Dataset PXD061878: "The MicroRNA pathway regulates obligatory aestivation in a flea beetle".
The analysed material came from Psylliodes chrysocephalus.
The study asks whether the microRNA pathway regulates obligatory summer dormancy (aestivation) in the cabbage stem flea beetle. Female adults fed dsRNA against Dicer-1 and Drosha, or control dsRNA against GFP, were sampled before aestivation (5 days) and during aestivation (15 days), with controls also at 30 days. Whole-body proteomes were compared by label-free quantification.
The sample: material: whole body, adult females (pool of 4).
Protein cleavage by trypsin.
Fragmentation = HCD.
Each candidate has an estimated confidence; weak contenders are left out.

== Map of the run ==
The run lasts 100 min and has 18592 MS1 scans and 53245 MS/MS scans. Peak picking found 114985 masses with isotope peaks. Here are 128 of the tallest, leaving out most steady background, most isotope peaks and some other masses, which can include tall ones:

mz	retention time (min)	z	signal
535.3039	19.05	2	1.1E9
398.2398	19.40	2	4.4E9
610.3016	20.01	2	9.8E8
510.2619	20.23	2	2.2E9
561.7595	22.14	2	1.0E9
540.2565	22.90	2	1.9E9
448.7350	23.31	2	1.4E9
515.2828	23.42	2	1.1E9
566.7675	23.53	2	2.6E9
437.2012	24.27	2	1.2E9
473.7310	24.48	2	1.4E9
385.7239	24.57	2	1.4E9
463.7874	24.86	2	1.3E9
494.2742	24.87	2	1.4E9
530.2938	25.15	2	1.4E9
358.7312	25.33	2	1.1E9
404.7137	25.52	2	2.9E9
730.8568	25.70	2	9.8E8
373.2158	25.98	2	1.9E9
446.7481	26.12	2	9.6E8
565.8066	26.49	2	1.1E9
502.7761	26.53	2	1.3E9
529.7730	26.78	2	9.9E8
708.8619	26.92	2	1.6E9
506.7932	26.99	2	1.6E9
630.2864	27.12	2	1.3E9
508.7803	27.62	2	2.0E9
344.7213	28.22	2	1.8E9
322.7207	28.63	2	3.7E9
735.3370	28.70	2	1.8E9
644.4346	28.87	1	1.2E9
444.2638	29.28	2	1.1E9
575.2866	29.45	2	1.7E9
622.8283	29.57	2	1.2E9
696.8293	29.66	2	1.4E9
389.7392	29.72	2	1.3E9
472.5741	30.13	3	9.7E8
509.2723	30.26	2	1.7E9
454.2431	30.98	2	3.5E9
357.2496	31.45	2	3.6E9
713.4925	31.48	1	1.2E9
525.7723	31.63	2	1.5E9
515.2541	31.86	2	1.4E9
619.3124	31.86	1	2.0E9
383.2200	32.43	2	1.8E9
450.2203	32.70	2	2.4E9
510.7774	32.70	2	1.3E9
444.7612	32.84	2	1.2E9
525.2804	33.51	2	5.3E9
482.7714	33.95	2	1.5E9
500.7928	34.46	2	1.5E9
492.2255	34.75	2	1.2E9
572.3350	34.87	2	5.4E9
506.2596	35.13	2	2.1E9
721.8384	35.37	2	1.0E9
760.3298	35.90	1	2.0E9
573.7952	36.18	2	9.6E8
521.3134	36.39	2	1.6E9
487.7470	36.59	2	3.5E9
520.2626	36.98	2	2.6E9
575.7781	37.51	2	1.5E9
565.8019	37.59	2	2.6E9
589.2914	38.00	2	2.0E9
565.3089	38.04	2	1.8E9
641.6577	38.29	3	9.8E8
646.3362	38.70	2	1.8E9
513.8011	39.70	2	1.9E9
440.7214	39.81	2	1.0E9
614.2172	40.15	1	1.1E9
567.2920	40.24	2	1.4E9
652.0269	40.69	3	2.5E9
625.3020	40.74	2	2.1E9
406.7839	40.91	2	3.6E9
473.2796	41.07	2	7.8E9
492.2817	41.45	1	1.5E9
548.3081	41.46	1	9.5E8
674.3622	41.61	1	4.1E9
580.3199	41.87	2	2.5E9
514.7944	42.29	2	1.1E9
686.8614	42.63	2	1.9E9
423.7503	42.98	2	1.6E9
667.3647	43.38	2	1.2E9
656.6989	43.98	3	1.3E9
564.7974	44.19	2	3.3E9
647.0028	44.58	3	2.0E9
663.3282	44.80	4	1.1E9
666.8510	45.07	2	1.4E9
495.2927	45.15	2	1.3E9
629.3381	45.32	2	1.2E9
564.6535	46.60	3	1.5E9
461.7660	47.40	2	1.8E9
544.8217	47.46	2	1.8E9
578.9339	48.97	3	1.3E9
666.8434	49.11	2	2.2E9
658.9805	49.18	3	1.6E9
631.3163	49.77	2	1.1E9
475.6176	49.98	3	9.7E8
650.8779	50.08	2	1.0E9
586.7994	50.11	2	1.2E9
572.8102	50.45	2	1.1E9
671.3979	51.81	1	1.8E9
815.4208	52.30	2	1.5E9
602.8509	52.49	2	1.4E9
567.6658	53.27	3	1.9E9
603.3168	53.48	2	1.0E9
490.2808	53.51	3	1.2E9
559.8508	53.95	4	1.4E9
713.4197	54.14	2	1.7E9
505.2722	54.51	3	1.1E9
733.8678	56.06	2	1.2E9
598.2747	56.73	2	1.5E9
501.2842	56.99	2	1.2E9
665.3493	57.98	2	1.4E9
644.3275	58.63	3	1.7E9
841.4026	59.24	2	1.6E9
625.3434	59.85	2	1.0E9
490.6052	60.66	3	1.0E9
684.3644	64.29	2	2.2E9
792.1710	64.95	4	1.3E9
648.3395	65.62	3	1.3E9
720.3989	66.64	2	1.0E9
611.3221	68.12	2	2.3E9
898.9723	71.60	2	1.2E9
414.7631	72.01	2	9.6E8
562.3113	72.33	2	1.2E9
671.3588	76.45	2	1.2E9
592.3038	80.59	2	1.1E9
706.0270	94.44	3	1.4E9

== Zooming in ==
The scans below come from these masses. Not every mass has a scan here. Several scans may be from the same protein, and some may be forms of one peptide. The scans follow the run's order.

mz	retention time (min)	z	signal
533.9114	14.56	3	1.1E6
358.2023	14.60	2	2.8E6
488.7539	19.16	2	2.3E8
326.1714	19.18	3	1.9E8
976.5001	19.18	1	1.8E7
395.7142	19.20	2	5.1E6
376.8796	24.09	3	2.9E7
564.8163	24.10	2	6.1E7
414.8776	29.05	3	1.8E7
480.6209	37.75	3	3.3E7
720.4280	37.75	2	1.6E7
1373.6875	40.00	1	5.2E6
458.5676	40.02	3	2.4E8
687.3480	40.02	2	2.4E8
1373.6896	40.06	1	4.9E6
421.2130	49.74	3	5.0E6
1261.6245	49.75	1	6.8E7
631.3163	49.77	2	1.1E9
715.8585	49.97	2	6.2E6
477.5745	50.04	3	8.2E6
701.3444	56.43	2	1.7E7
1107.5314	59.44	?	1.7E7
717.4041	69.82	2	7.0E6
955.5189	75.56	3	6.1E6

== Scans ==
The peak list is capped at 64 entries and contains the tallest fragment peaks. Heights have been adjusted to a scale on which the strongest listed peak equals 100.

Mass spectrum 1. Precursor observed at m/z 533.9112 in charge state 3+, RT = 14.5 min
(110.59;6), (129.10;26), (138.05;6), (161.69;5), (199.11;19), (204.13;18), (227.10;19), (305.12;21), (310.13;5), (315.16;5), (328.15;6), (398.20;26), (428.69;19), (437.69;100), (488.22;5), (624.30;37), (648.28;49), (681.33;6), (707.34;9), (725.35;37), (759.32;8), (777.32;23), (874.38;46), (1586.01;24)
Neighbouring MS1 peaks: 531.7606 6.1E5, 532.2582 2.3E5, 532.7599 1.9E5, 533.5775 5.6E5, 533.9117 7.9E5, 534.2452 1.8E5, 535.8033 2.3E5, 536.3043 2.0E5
Interpreted peaks:
y1-H2O+	129.10
int. TP	199.11
y2+	204.13
int. PE	227.10
y3-H2O+	315.16
b4+	398.20
y8-H2O++	428.69
y8++	437.69
y9++	488.22
b6+	624.30
y6+	648.28
b7-H2O+	707.34
b7+	725.35
y7-H2O+	759.32
y7+	777.32
y8+	874.38
Candidate: KPGDPETPEGEEEGK selected as M+1
Estimated probability: 90%

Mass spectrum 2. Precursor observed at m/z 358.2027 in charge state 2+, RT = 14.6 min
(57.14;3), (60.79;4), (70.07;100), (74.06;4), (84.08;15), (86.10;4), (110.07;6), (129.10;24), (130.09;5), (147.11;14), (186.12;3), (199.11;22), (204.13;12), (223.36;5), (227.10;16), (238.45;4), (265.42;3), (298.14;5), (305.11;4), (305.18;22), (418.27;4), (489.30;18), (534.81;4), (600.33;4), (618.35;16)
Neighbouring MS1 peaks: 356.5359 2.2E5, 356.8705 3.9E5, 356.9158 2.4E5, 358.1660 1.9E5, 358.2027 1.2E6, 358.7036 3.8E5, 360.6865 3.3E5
Interpreted peaks:
Imm-P	70.07
Imm-T	74.06
Imm-K-NH3	84.08
Imm-L/I	86.10
y1-H2O+	129.10
y1-NH3+	130.09
y1+	147.11
y2-H2O+	186.12
a2+	199.11
y2+	204.13
b2+	227.10
b3+	298.14
y3+	305.18
y4+	418.27
y5+	489.30
y6+	618.35
Candidate: PEALTGK
Estimated probability: 99%

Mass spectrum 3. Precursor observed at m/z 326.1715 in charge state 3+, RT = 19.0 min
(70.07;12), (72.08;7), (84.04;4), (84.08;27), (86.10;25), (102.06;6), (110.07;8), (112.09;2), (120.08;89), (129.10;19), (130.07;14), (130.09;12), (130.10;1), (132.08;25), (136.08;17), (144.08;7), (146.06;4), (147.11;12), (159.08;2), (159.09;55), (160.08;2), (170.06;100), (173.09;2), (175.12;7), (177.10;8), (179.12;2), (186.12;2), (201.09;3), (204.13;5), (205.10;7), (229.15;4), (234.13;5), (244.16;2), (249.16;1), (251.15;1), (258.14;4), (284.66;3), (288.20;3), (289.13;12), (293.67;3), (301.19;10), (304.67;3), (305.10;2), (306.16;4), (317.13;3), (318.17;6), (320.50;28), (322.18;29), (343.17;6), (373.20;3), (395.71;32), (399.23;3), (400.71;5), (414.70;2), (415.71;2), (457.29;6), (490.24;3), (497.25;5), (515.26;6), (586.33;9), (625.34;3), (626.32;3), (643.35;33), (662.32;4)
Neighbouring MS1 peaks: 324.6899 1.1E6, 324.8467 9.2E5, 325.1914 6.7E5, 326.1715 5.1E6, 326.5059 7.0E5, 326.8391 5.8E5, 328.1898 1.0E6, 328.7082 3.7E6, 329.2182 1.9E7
Interpreted peaks:
Imm-P	70.07
Imm-E-H2O	84.04
Imm-K-NH3	84.08
Imm-E	102.06
Imm-R-NH3	112.09
Imm-F	120.08
y1-H2O+	129.10
y1-NH3+	130.09
y1+	147.11
Imm-W	159.09
int. FG-CO	177.10
y2-H2O+	186.12
y2+	204.13
int. FG	205.10
y4++	229.15
y5-H2O++	284.66
y5++	293.67
y3+	301.19
a2+	306.16
precursor-NH3+++	320.50
y6++	322.18
int. GER	343.17
y7++	395.71
y4+	457.29
int. FGER	490.24
y5+	586.33
y6-H2O+	625.34
y6-NH3+	626.32
y6+	643.35
Candidate: WFGERPGK
Estimated probability: 99%

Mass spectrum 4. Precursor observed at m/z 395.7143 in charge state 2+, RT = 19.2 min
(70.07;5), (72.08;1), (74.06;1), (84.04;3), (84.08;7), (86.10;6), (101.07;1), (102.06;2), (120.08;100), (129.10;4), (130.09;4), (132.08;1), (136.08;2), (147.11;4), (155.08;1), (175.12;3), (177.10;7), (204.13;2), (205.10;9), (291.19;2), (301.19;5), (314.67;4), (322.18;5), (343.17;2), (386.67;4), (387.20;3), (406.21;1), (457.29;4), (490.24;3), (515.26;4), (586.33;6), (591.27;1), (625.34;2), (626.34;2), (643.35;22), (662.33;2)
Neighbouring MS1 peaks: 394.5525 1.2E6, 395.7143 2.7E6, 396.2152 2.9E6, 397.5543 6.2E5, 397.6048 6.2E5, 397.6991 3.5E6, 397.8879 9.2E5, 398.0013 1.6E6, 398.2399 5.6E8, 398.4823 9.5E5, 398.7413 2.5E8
Compared with scan 3, this peptide measures about 186.08 Da lighter. The two peak together, so the shorter may have broken off the longer in the ion source. The peaks in common include that scan's y1+, y2+, y3+, y4+, y5+, y6+ and y6++.
Interpreted peaks:
Imm-P	70.07
Imm-E-H2O	84.04
Imm-K-NH3	84.08
Imm-E	102.06
Imm-F	120.08
y1-H2O+	129.10
y1-NH3+	130.09
y1+	147.11
int. PG	155.08
a2+	177.10
y2+	204.13
b2+	205.10
y3+	301.19
y6++	322.18
int. GER	343.17
precursor-NH3++	387.20
y4+	457.29
b4+	490.24
y5+	586.33
y6-H2O+	625.34
y6+	643.35
Candidate: FGERPGK
Estimated probability: 99%

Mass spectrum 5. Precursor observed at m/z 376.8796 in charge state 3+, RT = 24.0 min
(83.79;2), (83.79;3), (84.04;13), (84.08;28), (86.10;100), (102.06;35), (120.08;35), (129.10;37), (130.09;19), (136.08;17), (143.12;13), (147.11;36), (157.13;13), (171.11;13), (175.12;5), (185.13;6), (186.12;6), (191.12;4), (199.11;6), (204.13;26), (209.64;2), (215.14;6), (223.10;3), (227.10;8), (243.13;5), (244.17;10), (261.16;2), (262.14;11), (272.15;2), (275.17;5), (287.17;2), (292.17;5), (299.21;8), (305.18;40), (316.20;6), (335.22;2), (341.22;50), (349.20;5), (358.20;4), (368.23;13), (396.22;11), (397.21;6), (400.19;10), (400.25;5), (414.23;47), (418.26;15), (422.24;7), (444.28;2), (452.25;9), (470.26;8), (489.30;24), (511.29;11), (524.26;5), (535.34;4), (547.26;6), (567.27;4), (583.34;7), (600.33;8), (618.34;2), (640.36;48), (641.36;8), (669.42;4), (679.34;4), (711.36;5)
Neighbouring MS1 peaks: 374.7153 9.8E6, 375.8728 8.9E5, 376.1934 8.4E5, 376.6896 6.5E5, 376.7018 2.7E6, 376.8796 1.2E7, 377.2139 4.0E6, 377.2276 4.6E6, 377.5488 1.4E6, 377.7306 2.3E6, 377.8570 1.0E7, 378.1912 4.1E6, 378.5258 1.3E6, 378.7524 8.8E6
Against scan 2, the neutral mass is about 413.23 Da heavier. The peaks in common include that scan's y1+, y2+, y3+, y4+, y5+ and y6+. Moved by the same mass: that scan's b3+ to 711.36 (b7+ here).
Interpreted peaks:
Imm-E-H2O	84.04
Imm-K-NH3	84.08
Imm-L/I	86.10
Imm-E	102.06
y1-H2O+	129.10
y1-NH3+	130.09
int. GL-CO	143.12
y1+	147.11
int. AL-CO	157.13
int. GL	171.11
int. AL	185.13
b2+	186.12
b4-NH3++	199.11
y2+	204.13
y4++	209.64
int. LT	215.14
int. PE	227.10
y3-H2O+	287.17
b3+	299.21
y3+	305.18
y7-H2O++	349.20
y7++	358.20
b4-H2O+	396.22
b4-NH3+	397.21
y4-H2O+	400.25
b4+	414.23
y4+	418.26
y5+	489.30
b5+	511.29
y6-H2O+	600.33
y6+	618.34
b7+	711.36
Candidate: KGLDPEALTGK
Estimated probability: 99%

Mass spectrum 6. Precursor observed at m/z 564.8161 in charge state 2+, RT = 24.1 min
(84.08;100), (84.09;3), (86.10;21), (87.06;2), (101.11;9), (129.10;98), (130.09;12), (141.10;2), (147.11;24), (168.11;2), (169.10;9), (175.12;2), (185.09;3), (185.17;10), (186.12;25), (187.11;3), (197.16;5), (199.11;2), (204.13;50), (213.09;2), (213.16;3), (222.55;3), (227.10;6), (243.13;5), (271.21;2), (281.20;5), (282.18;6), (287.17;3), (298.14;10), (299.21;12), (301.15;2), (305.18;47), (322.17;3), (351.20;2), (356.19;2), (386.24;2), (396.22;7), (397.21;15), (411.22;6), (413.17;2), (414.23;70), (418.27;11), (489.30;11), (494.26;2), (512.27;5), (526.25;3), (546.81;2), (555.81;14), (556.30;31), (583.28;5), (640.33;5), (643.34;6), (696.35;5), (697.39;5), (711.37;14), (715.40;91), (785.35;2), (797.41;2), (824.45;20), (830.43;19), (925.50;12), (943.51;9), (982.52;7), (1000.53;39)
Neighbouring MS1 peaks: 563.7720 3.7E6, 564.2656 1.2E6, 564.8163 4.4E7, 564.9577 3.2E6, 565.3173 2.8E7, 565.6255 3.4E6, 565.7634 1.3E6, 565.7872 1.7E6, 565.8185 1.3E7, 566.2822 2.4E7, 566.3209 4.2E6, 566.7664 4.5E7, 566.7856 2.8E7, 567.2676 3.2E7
The same neutral mass as scan 5, at another charge and at about the same time. Recurring here: scan 5's b3+, b4+, b7+, y1+, y2+, y3+, y4+ and y5+.
Interpreted peaks:
Imm-K-NH3	84.08
Imm-L/I	86.10
a1+	101.11
y1-H2O+	129.10
y1-NH3+	130.09
y1+	147.11
b2-H2O+	168.11
b2-NH3+	169.10
int. DP-CO	185.09
b2+	186.12
y2-NH3+	187.11
int. PE-CO	199.11
y2+	204.13
int. DP	213.09
int. PE	227.10
a3+	271.21
b3-H2O+	281.20
b3-NH3+	282.18
y3-H2O+	287.17
int. PEA	298.14
b3+	299.21
y3+	305.18
b7++	356.19
a4+	386.24
b4-H2O+	396.22
b4-NH3+	397.21
int. PEAL	411.22
int. DPEA	413.17
b4+	414.23
y4+	418.27
y5+	489.30
b5-NH3+	494.26
int. PEALT	512.27
precursor-H2O++	555.81
precursor-NH3++	556.30
b6+	640.33
y7-H2O+	697.39
b7+	711.37
y7+	715.40
b8+	824.45
y8+	830.43
b9+	925.50
y9+	943.51
b10+	982.52
y10+	1000.53
Candidate: KGLDPEALTGK
Estimated probability: 99%

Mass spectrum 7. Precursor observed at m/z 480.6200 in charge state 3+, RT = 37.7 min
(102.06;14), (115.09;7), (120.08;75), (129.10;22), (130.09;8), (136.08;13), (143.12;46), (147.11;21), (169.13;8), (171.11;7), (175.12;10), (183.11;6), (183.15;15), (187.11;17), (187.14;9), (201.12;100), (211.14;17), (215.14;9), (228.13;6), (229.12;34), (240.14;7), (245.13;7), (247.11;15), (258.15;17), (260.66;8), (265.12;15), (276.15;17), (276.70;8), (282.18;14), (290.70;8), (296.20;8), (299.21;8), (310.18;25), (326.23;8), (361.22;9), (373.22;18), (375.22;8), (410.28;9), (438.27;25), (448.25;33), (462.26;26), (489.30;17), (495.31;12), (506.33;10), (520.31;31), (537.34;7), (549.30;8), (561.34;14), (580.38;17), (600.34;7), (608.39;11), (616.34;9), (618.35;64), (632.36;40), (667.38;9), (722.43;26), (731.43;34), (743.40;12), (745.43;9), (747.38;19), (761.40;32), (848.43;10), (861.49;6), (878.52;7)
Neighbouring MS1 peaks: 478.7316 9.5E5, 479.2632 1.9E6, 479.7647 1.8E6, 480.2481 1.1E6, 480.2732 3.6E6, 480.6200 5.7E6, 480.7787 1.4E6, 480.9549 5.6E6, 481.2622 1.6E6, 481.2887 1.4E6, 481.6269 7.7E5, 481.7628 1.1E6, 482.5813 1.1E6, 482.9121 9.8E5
Interpreted peaks:
Imm-E	102.06
y1-H2O+	129.10
y1-NH3+	130.09
a1+	143.12
y1+	147.11
b1+	171.11
y2-H2O+	258.15
y2+	276.15
b2-NH3+	282.18
b5++	290.70
b2+	299.21
y3+	375.22
int. KPLA	410.28
y4+	462.26
b5+	580.38
y6+	632.36
y7-H2O+	743.40
y7+	761.40
Candidate: [Carbamidomethyl]-IKPLAVEGLSVEK
Estimated probability: 85%

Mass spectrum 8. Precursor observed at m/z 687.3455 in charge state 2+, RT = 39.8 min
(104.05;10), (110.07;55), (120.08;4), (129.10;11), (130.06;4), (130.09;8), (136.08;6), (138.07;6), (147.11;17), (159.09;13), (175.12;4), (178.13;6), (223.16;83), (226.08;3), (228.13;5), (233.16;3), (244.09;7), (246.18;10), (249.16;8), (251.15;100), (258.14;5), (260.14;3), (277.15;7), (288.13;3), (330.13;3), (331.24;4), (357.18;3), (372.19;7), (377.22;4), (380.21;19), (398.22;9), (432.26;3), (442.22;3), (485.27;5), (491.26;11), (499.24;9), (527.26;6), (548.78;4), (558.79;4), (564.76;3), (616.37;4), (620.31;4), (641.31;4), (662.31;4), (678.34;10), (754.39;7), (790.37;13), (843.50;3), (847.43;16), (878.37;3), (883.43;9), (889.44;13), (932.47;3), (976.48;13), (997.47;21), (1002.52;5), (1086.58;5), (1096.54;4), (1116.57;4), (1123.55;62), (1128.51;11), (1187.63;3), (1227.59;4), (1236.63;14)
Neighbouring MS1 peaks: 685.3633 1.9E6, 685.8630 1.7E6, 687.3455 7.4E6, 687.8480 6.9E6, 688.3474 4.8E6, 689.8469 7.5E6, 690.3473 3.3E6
Interpreted peaks:
Imm-M	104.05
Imm-H	110.07
Imm-F	120.08
y1-H2O+	129.10
y1-NH3+	130.09
y1+	147.11
a2+	223.16
int. EN-H2O	226.08
int. GGL	228.13
int. EN	244.09
y2+	246.18
b2+	251.15
int. LEN	357.18
y3+	377.22
b3-H2O+	380.21
b3+	398.22
b8++	442.22
y4+	491.26
b9++	499.24
b4+	527.26
b10++	564.76
y5+	620.31
b6+	641.31
precursor-H2O++	678.34
b7+	754.39
y8+	847.43
b8+	883.43
y9+	976.48
b9+	997.47
y10+	1123.55
b10+	1128.51
b11+	1227.59
y11+	1236.63
Candidate: HLFEGGLENMVK
Estimated probability: 99%

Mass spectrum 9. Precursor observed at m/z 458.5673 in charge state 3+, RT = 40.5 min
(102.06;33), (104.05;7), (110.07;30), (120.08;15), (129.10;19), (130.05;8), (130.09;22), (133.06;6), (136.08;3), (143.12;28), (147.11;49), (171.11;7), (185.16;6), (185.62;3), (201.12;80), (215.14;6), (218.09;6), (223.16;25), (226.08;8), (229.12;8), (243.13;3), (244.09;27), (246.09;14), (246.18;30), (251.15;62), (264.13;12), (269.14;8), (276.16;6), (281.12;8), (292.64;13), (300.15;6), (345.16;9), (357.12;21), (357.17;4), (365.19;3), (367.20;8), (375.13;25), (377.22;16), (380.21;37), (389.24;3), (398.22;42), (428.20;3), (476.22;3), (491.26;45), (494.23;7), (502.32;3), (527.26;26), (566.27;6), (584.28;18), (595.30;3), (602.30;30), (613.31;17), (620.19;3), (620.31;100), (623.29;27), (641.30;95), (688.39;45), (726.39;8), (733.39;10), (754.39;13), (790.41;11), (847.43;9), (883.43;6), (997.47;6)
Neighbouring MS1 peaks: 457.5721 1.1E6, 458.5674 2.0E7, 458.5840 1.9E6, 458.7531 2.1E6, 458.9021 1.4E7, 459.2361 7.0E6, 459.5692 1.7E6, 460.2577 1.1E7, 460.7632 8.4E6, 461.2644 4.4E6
The same neutral mass as scan 8, at another charge. Recurring here: scan 8's b8+, b9+, y1+, y2+, y3+, y4+, y5+ and y8+.
Interpreted peaks:
Imm-E	102.06
Imm-M	104.05
Imm-H	110.07
Imm-F	120.08
y1-H2O+	129.10
y1-NH3+	130.09
int. GL-CO	143.12
y1+	147.11
int. GL	171.11
int. LE-CO	215.14
int. NM-CO	218.09
a2+	223.16
int. EN-H2O	226.08
int. LE	243.13
int. EN	244.09
int. NM	246.09
y2+	246.18
b2+	251.15
b4++	264.13
b5++	292.64
int. GLE	300.15
int. NMV	345.16
int. ENM-H2O	357.12
y6++	367.20
int. ENM	375.13
y3+	377.22
b3-H2O+	380.21
b3+	398.22
y4+	491.26
b4+	527.26
b5-H2O+	566.27
b5+	584.28
y5-H2O+	602.30
a6+	613.31
y5+	620.31
b6-H2O+	623.29
b6+	641.30
a7+	726.39
y6+	733.39
b7+	754.39
y7+	790.41
y8+	847.43
b8+	883.43
b9+	997.47
Candidate: HLFEGGLENMVK
Estimated probability: 99%

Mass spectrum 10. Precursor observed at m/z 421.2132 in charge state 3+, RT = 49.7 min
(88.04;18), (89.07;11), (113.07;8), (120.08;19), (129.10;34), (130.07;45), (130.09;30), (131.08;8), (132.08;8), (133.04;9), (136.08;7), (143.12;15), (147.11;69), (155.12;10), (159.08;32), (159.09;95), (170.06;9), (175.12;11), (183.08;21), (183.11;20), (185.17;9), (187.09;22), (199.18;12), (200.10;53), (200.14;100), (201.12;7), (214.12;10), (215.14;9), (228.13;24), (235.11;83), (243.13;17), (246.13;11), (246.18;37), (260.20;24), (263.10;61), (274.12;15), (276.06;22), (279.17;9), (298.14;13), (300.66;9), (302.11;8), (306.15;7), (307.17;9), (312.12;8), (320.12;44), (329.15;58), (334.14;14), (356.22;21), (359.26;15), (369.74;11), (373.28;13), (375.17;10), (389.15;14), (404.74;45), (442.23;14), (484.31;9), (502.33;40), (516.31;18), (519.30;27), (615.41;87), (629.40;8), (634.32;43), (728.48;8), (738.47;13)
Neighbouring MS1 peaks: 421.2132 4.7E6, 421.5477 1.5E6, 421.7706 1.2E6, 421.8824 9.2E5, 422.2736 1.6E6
Interpreted peaks:
Imm-D	88.04
y1-H2O+	129.10
y1-NH3+	130.09
Imm-C(cam)	133.04
y1+	147.11
Imm-W	159.09
b2-NH3+	183.08
b2+	200.10
y2+	246.18
b3-NH3+	312.12
b3+	329.15
y3+	359.26
int. DC[Carbamidomethyl]I	389.15
b4+	442.23
y4+	519.30
y5+	634.32
Candidate: AQELWDC[Carbamidomethyl]IVK
Estimated probability: 99%

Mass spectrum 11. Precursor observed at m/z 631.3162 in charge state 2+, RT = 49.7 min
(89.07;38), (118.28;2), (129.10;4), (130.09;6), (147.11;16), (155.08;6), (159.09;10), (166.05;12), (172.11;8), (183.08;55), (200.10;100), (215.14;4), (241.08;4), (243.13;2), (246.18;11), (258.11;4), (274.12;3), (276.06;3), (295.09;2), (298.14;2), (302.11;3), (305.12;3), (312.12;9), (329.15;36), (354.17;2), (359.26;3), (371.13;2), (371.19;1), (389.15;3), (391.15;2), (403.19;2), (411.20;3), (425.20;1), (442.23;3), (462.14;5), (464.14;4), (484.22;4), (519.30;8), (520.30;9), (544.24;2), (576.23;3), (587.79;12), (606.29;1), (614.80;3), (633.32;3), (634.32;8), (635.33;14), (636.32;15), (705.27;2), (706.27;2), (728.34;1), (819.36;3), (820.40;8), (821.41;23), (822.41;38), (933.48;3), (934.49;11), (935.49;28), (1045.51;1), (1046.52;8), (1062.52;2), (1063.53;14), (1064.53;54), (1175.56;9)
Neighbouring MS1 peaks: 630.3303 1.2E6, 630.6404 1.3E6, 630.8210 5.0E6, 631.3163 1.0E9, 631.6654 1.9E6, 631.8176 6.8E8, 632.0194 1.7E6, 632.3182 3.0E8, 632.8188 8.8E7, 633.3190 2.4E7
The same neutral mass as scan 10, at another charge and at about the same time. The peaks in common include that scan's b2+, b3+, b4+, y1+, y2+, y3+, y4+ and y5+.
Interpreted peaks:
y1-H2O+	129.10
y1-NH3+	130.09
y1+	147.11
Imm-W	159.09
a2+	172.11
b2-NH3+	183.08
b2+	200.10
int. EL-CO	215.14
int. EL	243.13
y2+	246.18
int. QE	258.11
int. C[Carbamidomethyl]I	274.12
int. DC[Carbamidomethyl]	276.06
int. WD	302.11
b3-NH3+	312.12
b3+	329.15
y3+	359.26
int. QEL	371.19
int. DC[Carbamidomethyl]I	389.15
b4-NH3+	425.20
b4+	442.23
int. WDC[Carbamidomethyl]	462.14
y4+	519.30
int. ELWD	544.24
y5+	634.32
y6+	820.40
y7+	933.48
y8+	1062.52
Candidate: AQELWDC[Carbamidomethyl]IVK
Estimated probability: 99%

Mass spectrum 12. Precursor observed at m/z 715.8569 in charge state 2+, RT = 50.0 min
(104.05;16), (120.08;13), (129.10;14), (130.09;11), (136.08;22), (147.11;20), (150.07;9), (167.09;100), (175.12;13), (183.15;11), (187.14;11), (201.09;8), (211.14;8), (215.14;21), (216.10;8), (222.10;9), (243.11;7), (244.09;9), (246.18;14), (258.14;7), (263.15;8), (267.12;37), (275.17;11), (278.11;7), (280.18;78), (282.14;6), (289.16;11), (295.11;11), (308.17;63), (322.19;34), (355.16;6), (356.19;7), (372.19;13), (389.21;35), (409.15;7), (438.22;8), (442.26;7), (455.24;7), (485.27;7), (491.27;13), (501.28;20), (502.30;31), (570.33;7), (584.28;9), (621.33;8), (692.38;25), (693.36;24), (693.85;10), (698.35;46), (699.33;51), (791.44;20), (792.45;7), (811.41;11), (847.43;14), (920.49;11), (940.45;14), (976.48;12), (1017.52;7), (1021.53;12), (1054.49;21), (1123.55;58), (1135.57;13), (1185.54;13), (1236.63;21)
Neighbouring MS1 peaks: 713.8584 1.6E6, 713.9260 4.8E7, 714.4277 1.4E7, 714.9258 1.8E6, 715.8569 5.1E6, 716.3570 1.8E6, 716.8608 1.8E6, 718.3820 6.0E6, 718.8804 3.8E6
Interpreted peaks:
Imm-M	104.05
Imm-F	120.08
y1-H2O+	129.10
y1-NH3+	130.09
y1+	147.11
a1+	167.09
int. EN-CO	216.10
int. EN	244.09
y2+	246.18
a2+	280.18
b2+	308.17
b3+	455.24
y4+	491.27
b4+	584.28
b7+	811.41
y8+	847.43
b8+	940.45
y9+	976.48
b9+	1054.49
y10+	1123.55
b10+	1185.54
y11+	1236.63
Candidate: H[Carbamidomethyl]LFEGGLENMVK
Estimated probability: 50%
Next best: [Carbamidomethyl]-HLFEGGLENMVK (prob. 40%)
The fragments leave the site open.

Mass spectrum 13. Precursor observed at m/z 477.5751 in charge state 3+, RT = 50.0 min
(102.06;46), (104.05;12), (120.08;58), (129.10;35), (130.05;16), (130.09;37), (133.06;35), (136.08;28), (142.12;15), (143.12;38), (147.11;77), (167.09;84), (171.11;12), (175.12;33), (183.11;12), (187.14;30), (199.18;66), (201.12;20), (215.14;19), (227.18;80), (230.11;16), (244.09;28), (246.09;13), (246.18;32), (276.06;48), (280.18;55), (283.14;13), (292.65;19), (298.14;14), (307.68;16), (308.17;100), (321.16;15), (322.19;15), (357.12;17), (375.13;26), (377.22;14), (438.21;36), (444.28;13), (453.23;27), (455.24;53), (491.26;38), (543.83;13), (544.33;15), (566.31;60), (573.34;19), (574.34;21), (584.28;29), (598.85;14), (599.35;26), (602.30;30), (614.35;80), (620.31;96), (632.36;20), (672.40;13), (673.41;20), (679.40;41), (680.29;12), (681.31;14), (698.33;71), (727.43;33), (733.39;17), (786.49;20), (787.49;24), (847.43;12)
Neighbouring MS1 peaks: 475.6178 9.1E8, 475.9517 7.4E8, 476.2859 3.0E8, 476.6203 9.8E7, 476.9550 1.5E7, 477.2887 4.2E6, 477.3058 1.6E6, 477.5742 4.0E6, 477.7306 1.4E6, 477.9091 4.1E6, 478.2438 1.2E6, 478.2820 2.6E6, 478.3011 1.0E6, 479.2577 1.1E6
Relative to scan 9, the neutral mass is about 57.02 Da heavier. Recurring here: scan 9's y1+, y2+, y3+, y4+, y5+, y6+ and y8+. Shifted by that mass, divided by the ion's charge: scan 9's b2+ to 308.17, b3+ to 455.24, b4+ to 584.28, b4++ to 292.65, b5++ to 321.16.
Interpreted peaks:
Imm-E	102.06
Imm-M	104.05
Imm-F	120.08
y1-H2O+	129.10
y1-NH3+	130.09
int. GL-CO	143.12
y1+	147.11
a1+	167.09
int. GL	171.11
int. EN	244.09
int. NM	246.09
y2+	246.18
a2+	280.18
b4++	292.65
b2+	308.17
b5++	321.16
int. ENM-H2O	357.12
int. ENM	375.13
y3+	377.22
b3+	455.24
y4+	491.26
b4+	584.28
y5-H2O+	602.30
y5+	620.31
b6+	698.33
y6+	733.39
y8+	847.43
Candidate: [Carbamidomethyl]-HLFEGGLENMVK
Estimated probability: 55%
Next best: H[Carbamidomethyl]LFEGGLENMVK (prob. 20%)
The fragments leave the site open.

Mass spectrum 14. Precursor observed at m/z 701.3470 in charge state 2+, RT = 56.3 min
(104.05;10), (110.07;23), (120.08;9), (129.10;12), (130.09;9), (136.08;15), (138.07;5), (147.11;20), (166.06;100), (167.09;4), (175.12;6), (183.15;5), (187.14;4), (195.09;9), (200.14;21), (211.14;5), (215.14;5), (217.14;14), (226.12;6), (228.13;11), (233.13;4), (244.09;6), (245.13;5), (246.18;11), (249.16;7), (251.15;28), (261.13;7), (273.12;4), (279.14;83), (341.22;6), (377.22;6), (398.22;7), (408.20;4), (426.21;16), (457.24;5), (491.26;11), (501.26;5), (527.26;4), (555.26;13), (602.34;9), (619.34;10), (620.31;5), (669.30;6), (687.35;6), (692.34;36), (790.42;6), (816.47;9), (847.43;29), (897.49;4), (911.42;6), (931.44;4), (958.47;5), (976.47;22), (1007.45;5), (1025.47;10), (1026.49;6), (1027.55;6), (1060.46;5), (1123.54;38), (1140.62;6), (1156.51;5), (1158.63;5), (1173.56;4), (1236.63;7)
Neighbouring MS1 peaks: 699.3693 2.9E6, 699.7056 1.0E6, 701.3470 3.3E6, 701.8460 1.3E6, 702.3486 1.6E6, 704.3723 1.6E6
Compared with scan 9, the neutral mass is about 28.00 Da heavier. Shared peaks include that scan's y1+, y2+, y3+, y4+, y5+, y7+ and y8+. Moved by the same mass: that scan's b2+ to 279.14, b3+ to 426.21, b4+ to 555.26, b6+ to 669.30, b8+ to 911.42.
Interpreted peaks:
Imm-M	104.05
Imm-H	110.07
Imm-F	120.08
y1-H2O+	129.10
y1-NH3+	130.09
a1+	138.07
y1+	147.11
b1+	166.06
int. GGL	228.13
int. EN	244.09
y2+	246.18
a2+	251.15
b2+	279.14
y3+	377.22
a3+	398.22
b3-H2O+	408.20
b3+	426.21
y4+	491.26
a4+	527.26
b4+	555.26
y5+	620.31
b6+	669.30
precursor-H2O++	692.34
y7+	790.42
y8+	847.43
b8+	911.42
y9-H2O+	958.47
y9+	976.47
b9-H2O+	1007.45
b9+	1025.47
y10+	1123.54
b10+	1156.51
y11+	1236.63
Candidate: [Formyl]-HLFEGGLENMVK
Estimated probability: 85%

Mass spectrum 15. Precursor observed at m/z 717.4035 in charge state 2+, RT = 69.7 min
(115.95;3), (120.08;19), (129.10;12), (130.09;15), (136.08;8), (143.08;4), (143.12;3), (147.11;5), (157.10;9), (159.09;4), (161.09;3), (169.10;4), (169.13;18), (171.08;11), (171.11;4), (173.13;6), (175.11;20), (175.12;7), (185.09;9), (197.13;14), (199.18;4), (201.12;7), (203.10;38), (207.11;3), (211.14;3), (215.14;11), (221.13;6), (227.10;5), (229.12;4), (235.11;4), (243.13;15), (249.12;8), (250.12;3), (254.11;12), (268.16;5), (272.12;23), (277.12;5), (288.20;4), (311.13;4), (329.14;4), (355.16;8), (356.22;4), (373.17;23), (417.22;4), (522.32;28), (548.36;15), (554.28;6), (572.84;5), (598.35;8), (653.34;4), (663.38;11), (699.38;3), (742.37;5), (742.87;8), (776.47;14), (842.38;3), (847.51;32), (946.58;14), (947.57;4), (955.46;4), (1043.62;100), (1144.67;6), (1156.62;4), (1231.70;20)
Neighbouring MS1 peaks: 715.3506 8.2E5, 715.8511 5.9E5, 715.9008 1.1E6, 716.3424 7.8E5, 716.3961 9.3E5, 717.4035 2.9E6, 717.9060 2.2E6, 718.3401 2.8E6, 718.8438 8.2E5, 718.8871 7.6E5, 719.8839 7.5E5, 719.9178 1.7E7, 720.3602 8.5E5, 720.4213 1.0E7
Interpreted peaks:
Imm-F	120.08
int. VA-CO	143.12
int. PV-CO	169.13
int. VA	171.11
a2+	175.11
y1+	175.12
b2-H2O+	185.09
int. PV	197.13
int. LD-CO	201.12
b2+	203.10
int. LD	229.12
int. PVA	268.16
b3-H2O+	272.12
y2+	288.20
b4-H2O+	373.17
y9++	522.32
y4+	548.36
y10++	572.84
y5+	663.38
y6+	776.47
y7+	847.51
y8+	946.58
y9+	1043.62
y10+	1144.67
y11+	1231.70
Candidate: TTSTPVALDFLIR
Estimated probability: 99%

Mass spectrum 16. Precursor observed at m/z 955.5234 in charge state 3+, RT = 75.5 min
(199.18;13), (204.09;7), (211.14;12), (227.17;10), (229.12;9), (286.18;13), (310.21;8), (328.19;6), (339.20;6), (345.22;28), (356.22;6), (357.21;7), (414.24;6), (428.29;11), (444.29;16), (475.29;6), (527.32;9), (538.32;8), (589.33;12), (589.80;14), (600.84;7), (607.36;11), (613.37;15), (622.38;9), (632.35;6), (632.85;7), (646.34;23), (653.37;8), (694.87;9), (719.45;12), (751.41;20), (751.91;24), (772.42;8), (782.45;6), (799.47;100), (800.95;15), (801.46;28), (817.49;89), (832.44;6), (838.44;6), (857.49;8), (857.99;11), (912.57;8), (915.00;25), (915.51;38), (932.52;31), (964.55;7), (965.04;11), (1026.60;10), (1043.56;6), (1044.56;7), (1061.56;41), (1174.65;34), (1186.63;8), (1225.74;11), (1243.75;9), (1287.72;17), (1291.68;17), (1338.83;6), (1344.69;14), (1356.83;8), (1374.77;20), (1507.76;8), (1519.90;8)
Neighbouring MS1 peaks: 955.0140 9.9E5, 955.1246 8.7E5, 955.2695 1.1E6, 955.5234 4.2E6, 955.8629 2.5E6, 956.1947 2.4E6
Interpreted peaks:
a2+	199.18
b2+	227.17
int. VPL	310.21
int. PLQ	339.20
b3+	356.22
y3-NH3+	357.21
y4+	475.29
y5+	589.33
b11-H2O++	613.37
b11++	622.38
int. PINTNI	653.37
b6+	719.45
y7-NH3+	782.45
y7+	799.47
y9+	1026.60
y10+	1186.63
b11-H2O+	1225.74
b11+	1243.75
b12-H2O+	1338.83
y12+	1344.69
b12+	1356.83
y13+	1507.76
b13+	1519.90
Candidate: IIELLHVPLQSIYGTC[Carbamidomethyl]NIPINTNIK selected as M+1
Estimated probability: 90%

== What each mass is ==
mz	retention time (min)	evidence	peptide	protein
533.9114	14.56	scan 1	KPGDPETPEGEEEGK selected as M+1	Troponin T (A0A9P0CMD6)
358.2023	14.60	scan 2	PEALTGK	Troponin T (A0A9P0CMD6)
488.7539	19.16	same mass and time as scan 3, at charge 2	WFGERPGK	Troponin T (A0A9P0CMD6)
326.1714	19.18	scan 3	WFGERPGK	Troponin T (A0A9P0CMD6)
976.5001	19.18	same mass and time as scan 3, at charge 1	WFGERPGK	Troponin T (A0A9P0CMD6)
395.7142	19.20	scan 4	FGERPGK	Troponin T (A0A9P0CMD6)
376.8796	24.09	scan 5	KGLDPEALTGK	Troponin T (A0A9P0CMD6)
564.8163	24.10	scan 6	KGLDPEALTGK	Troponin T (A0A9P0CMD6)
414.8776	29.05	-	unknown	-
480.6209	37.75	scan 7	[Carbamidomethyl]-IKPLAVEGLSVEK	Troponin T (A0A9P0CMD6)
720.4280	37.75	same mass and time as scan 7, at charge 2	[Carbamidomethyl]-IKPLAVEGLSVEK	Troponin T (A0A9P0CMD6)
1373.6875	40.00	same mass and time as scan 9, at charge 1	HLFEGGLENMVK	Troponin T (A0A9P0CMD6)
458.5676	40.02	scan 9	HLFEGGLENMVK	Troponin T (A0A9P0CMD6)
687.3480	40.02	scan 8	HLFEGGLENMVK	Troponin T (A0A9P0CMD6)
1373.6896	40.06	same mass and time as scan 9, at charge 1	HLFEGGLENMVK	Troponin T (A0A9P0CMD6)
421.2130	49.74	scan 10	AQELWDC[Carbamidomethyl]IVK	Troponin T (A0A9P0CMD6)
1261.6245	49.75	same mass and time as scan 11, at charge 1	AQELWDC[Carbamidomethyl]IVK	Troponin T (A0A9P0CMD6)
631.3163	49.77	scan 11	AQELWDC[Carbamidomethyl]IVK	Troponin T (A0A9P0CMD6)
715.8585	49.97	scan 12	H[Carbamidomethyl]LFEGGLENMVK (site uncertain)	Troponin T (A0A9P0CMD6)
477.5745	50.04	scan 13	[Carbamidomethyl]-HLFEGGLENMVK (uncertain)	Troponin T (A0A9P0CMD6), if the peptide is right
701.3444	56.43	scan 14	[Formyl]-HLFEGGLENMVK	Troponin T (A0A9P0CMD6)
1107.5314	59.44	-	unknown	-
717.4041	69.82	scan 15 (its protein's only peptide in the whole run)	TTSTPVALDFLIR	Nudix hydrolase domain-containing protein (A0A9P0DF76) (rests on one peptide)
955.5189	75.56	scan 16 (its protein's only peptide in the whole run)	IIELLHVPLQSIYGTC[Carbamidomethyl]NIPINTNIK selected as M+1	Nudix hydrolase domain-containing protein (A0A9P0DF76) (rests on one peptide)

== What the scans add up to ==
- Scans 1, 2, 3, 4, 5, 6, 7, 8, 9, 10, 11, 12 and 14: 8 peptides of Troponin T (PSYICH_LOCUS3557, A0A9P0CMD6). These scans cover residues 185-197, 202-211, 248-258, 283-294 and 319-341 of its 383 residues. Scan 13 may belong here too.
- Scans 15 and 16: 2 peptides of Nudix hydrolase domain-containing protein (PSYICH_LOCUS15711, A0A9P0DF76). These scans cover residues 266-278 and 293-317 of its 329 residues.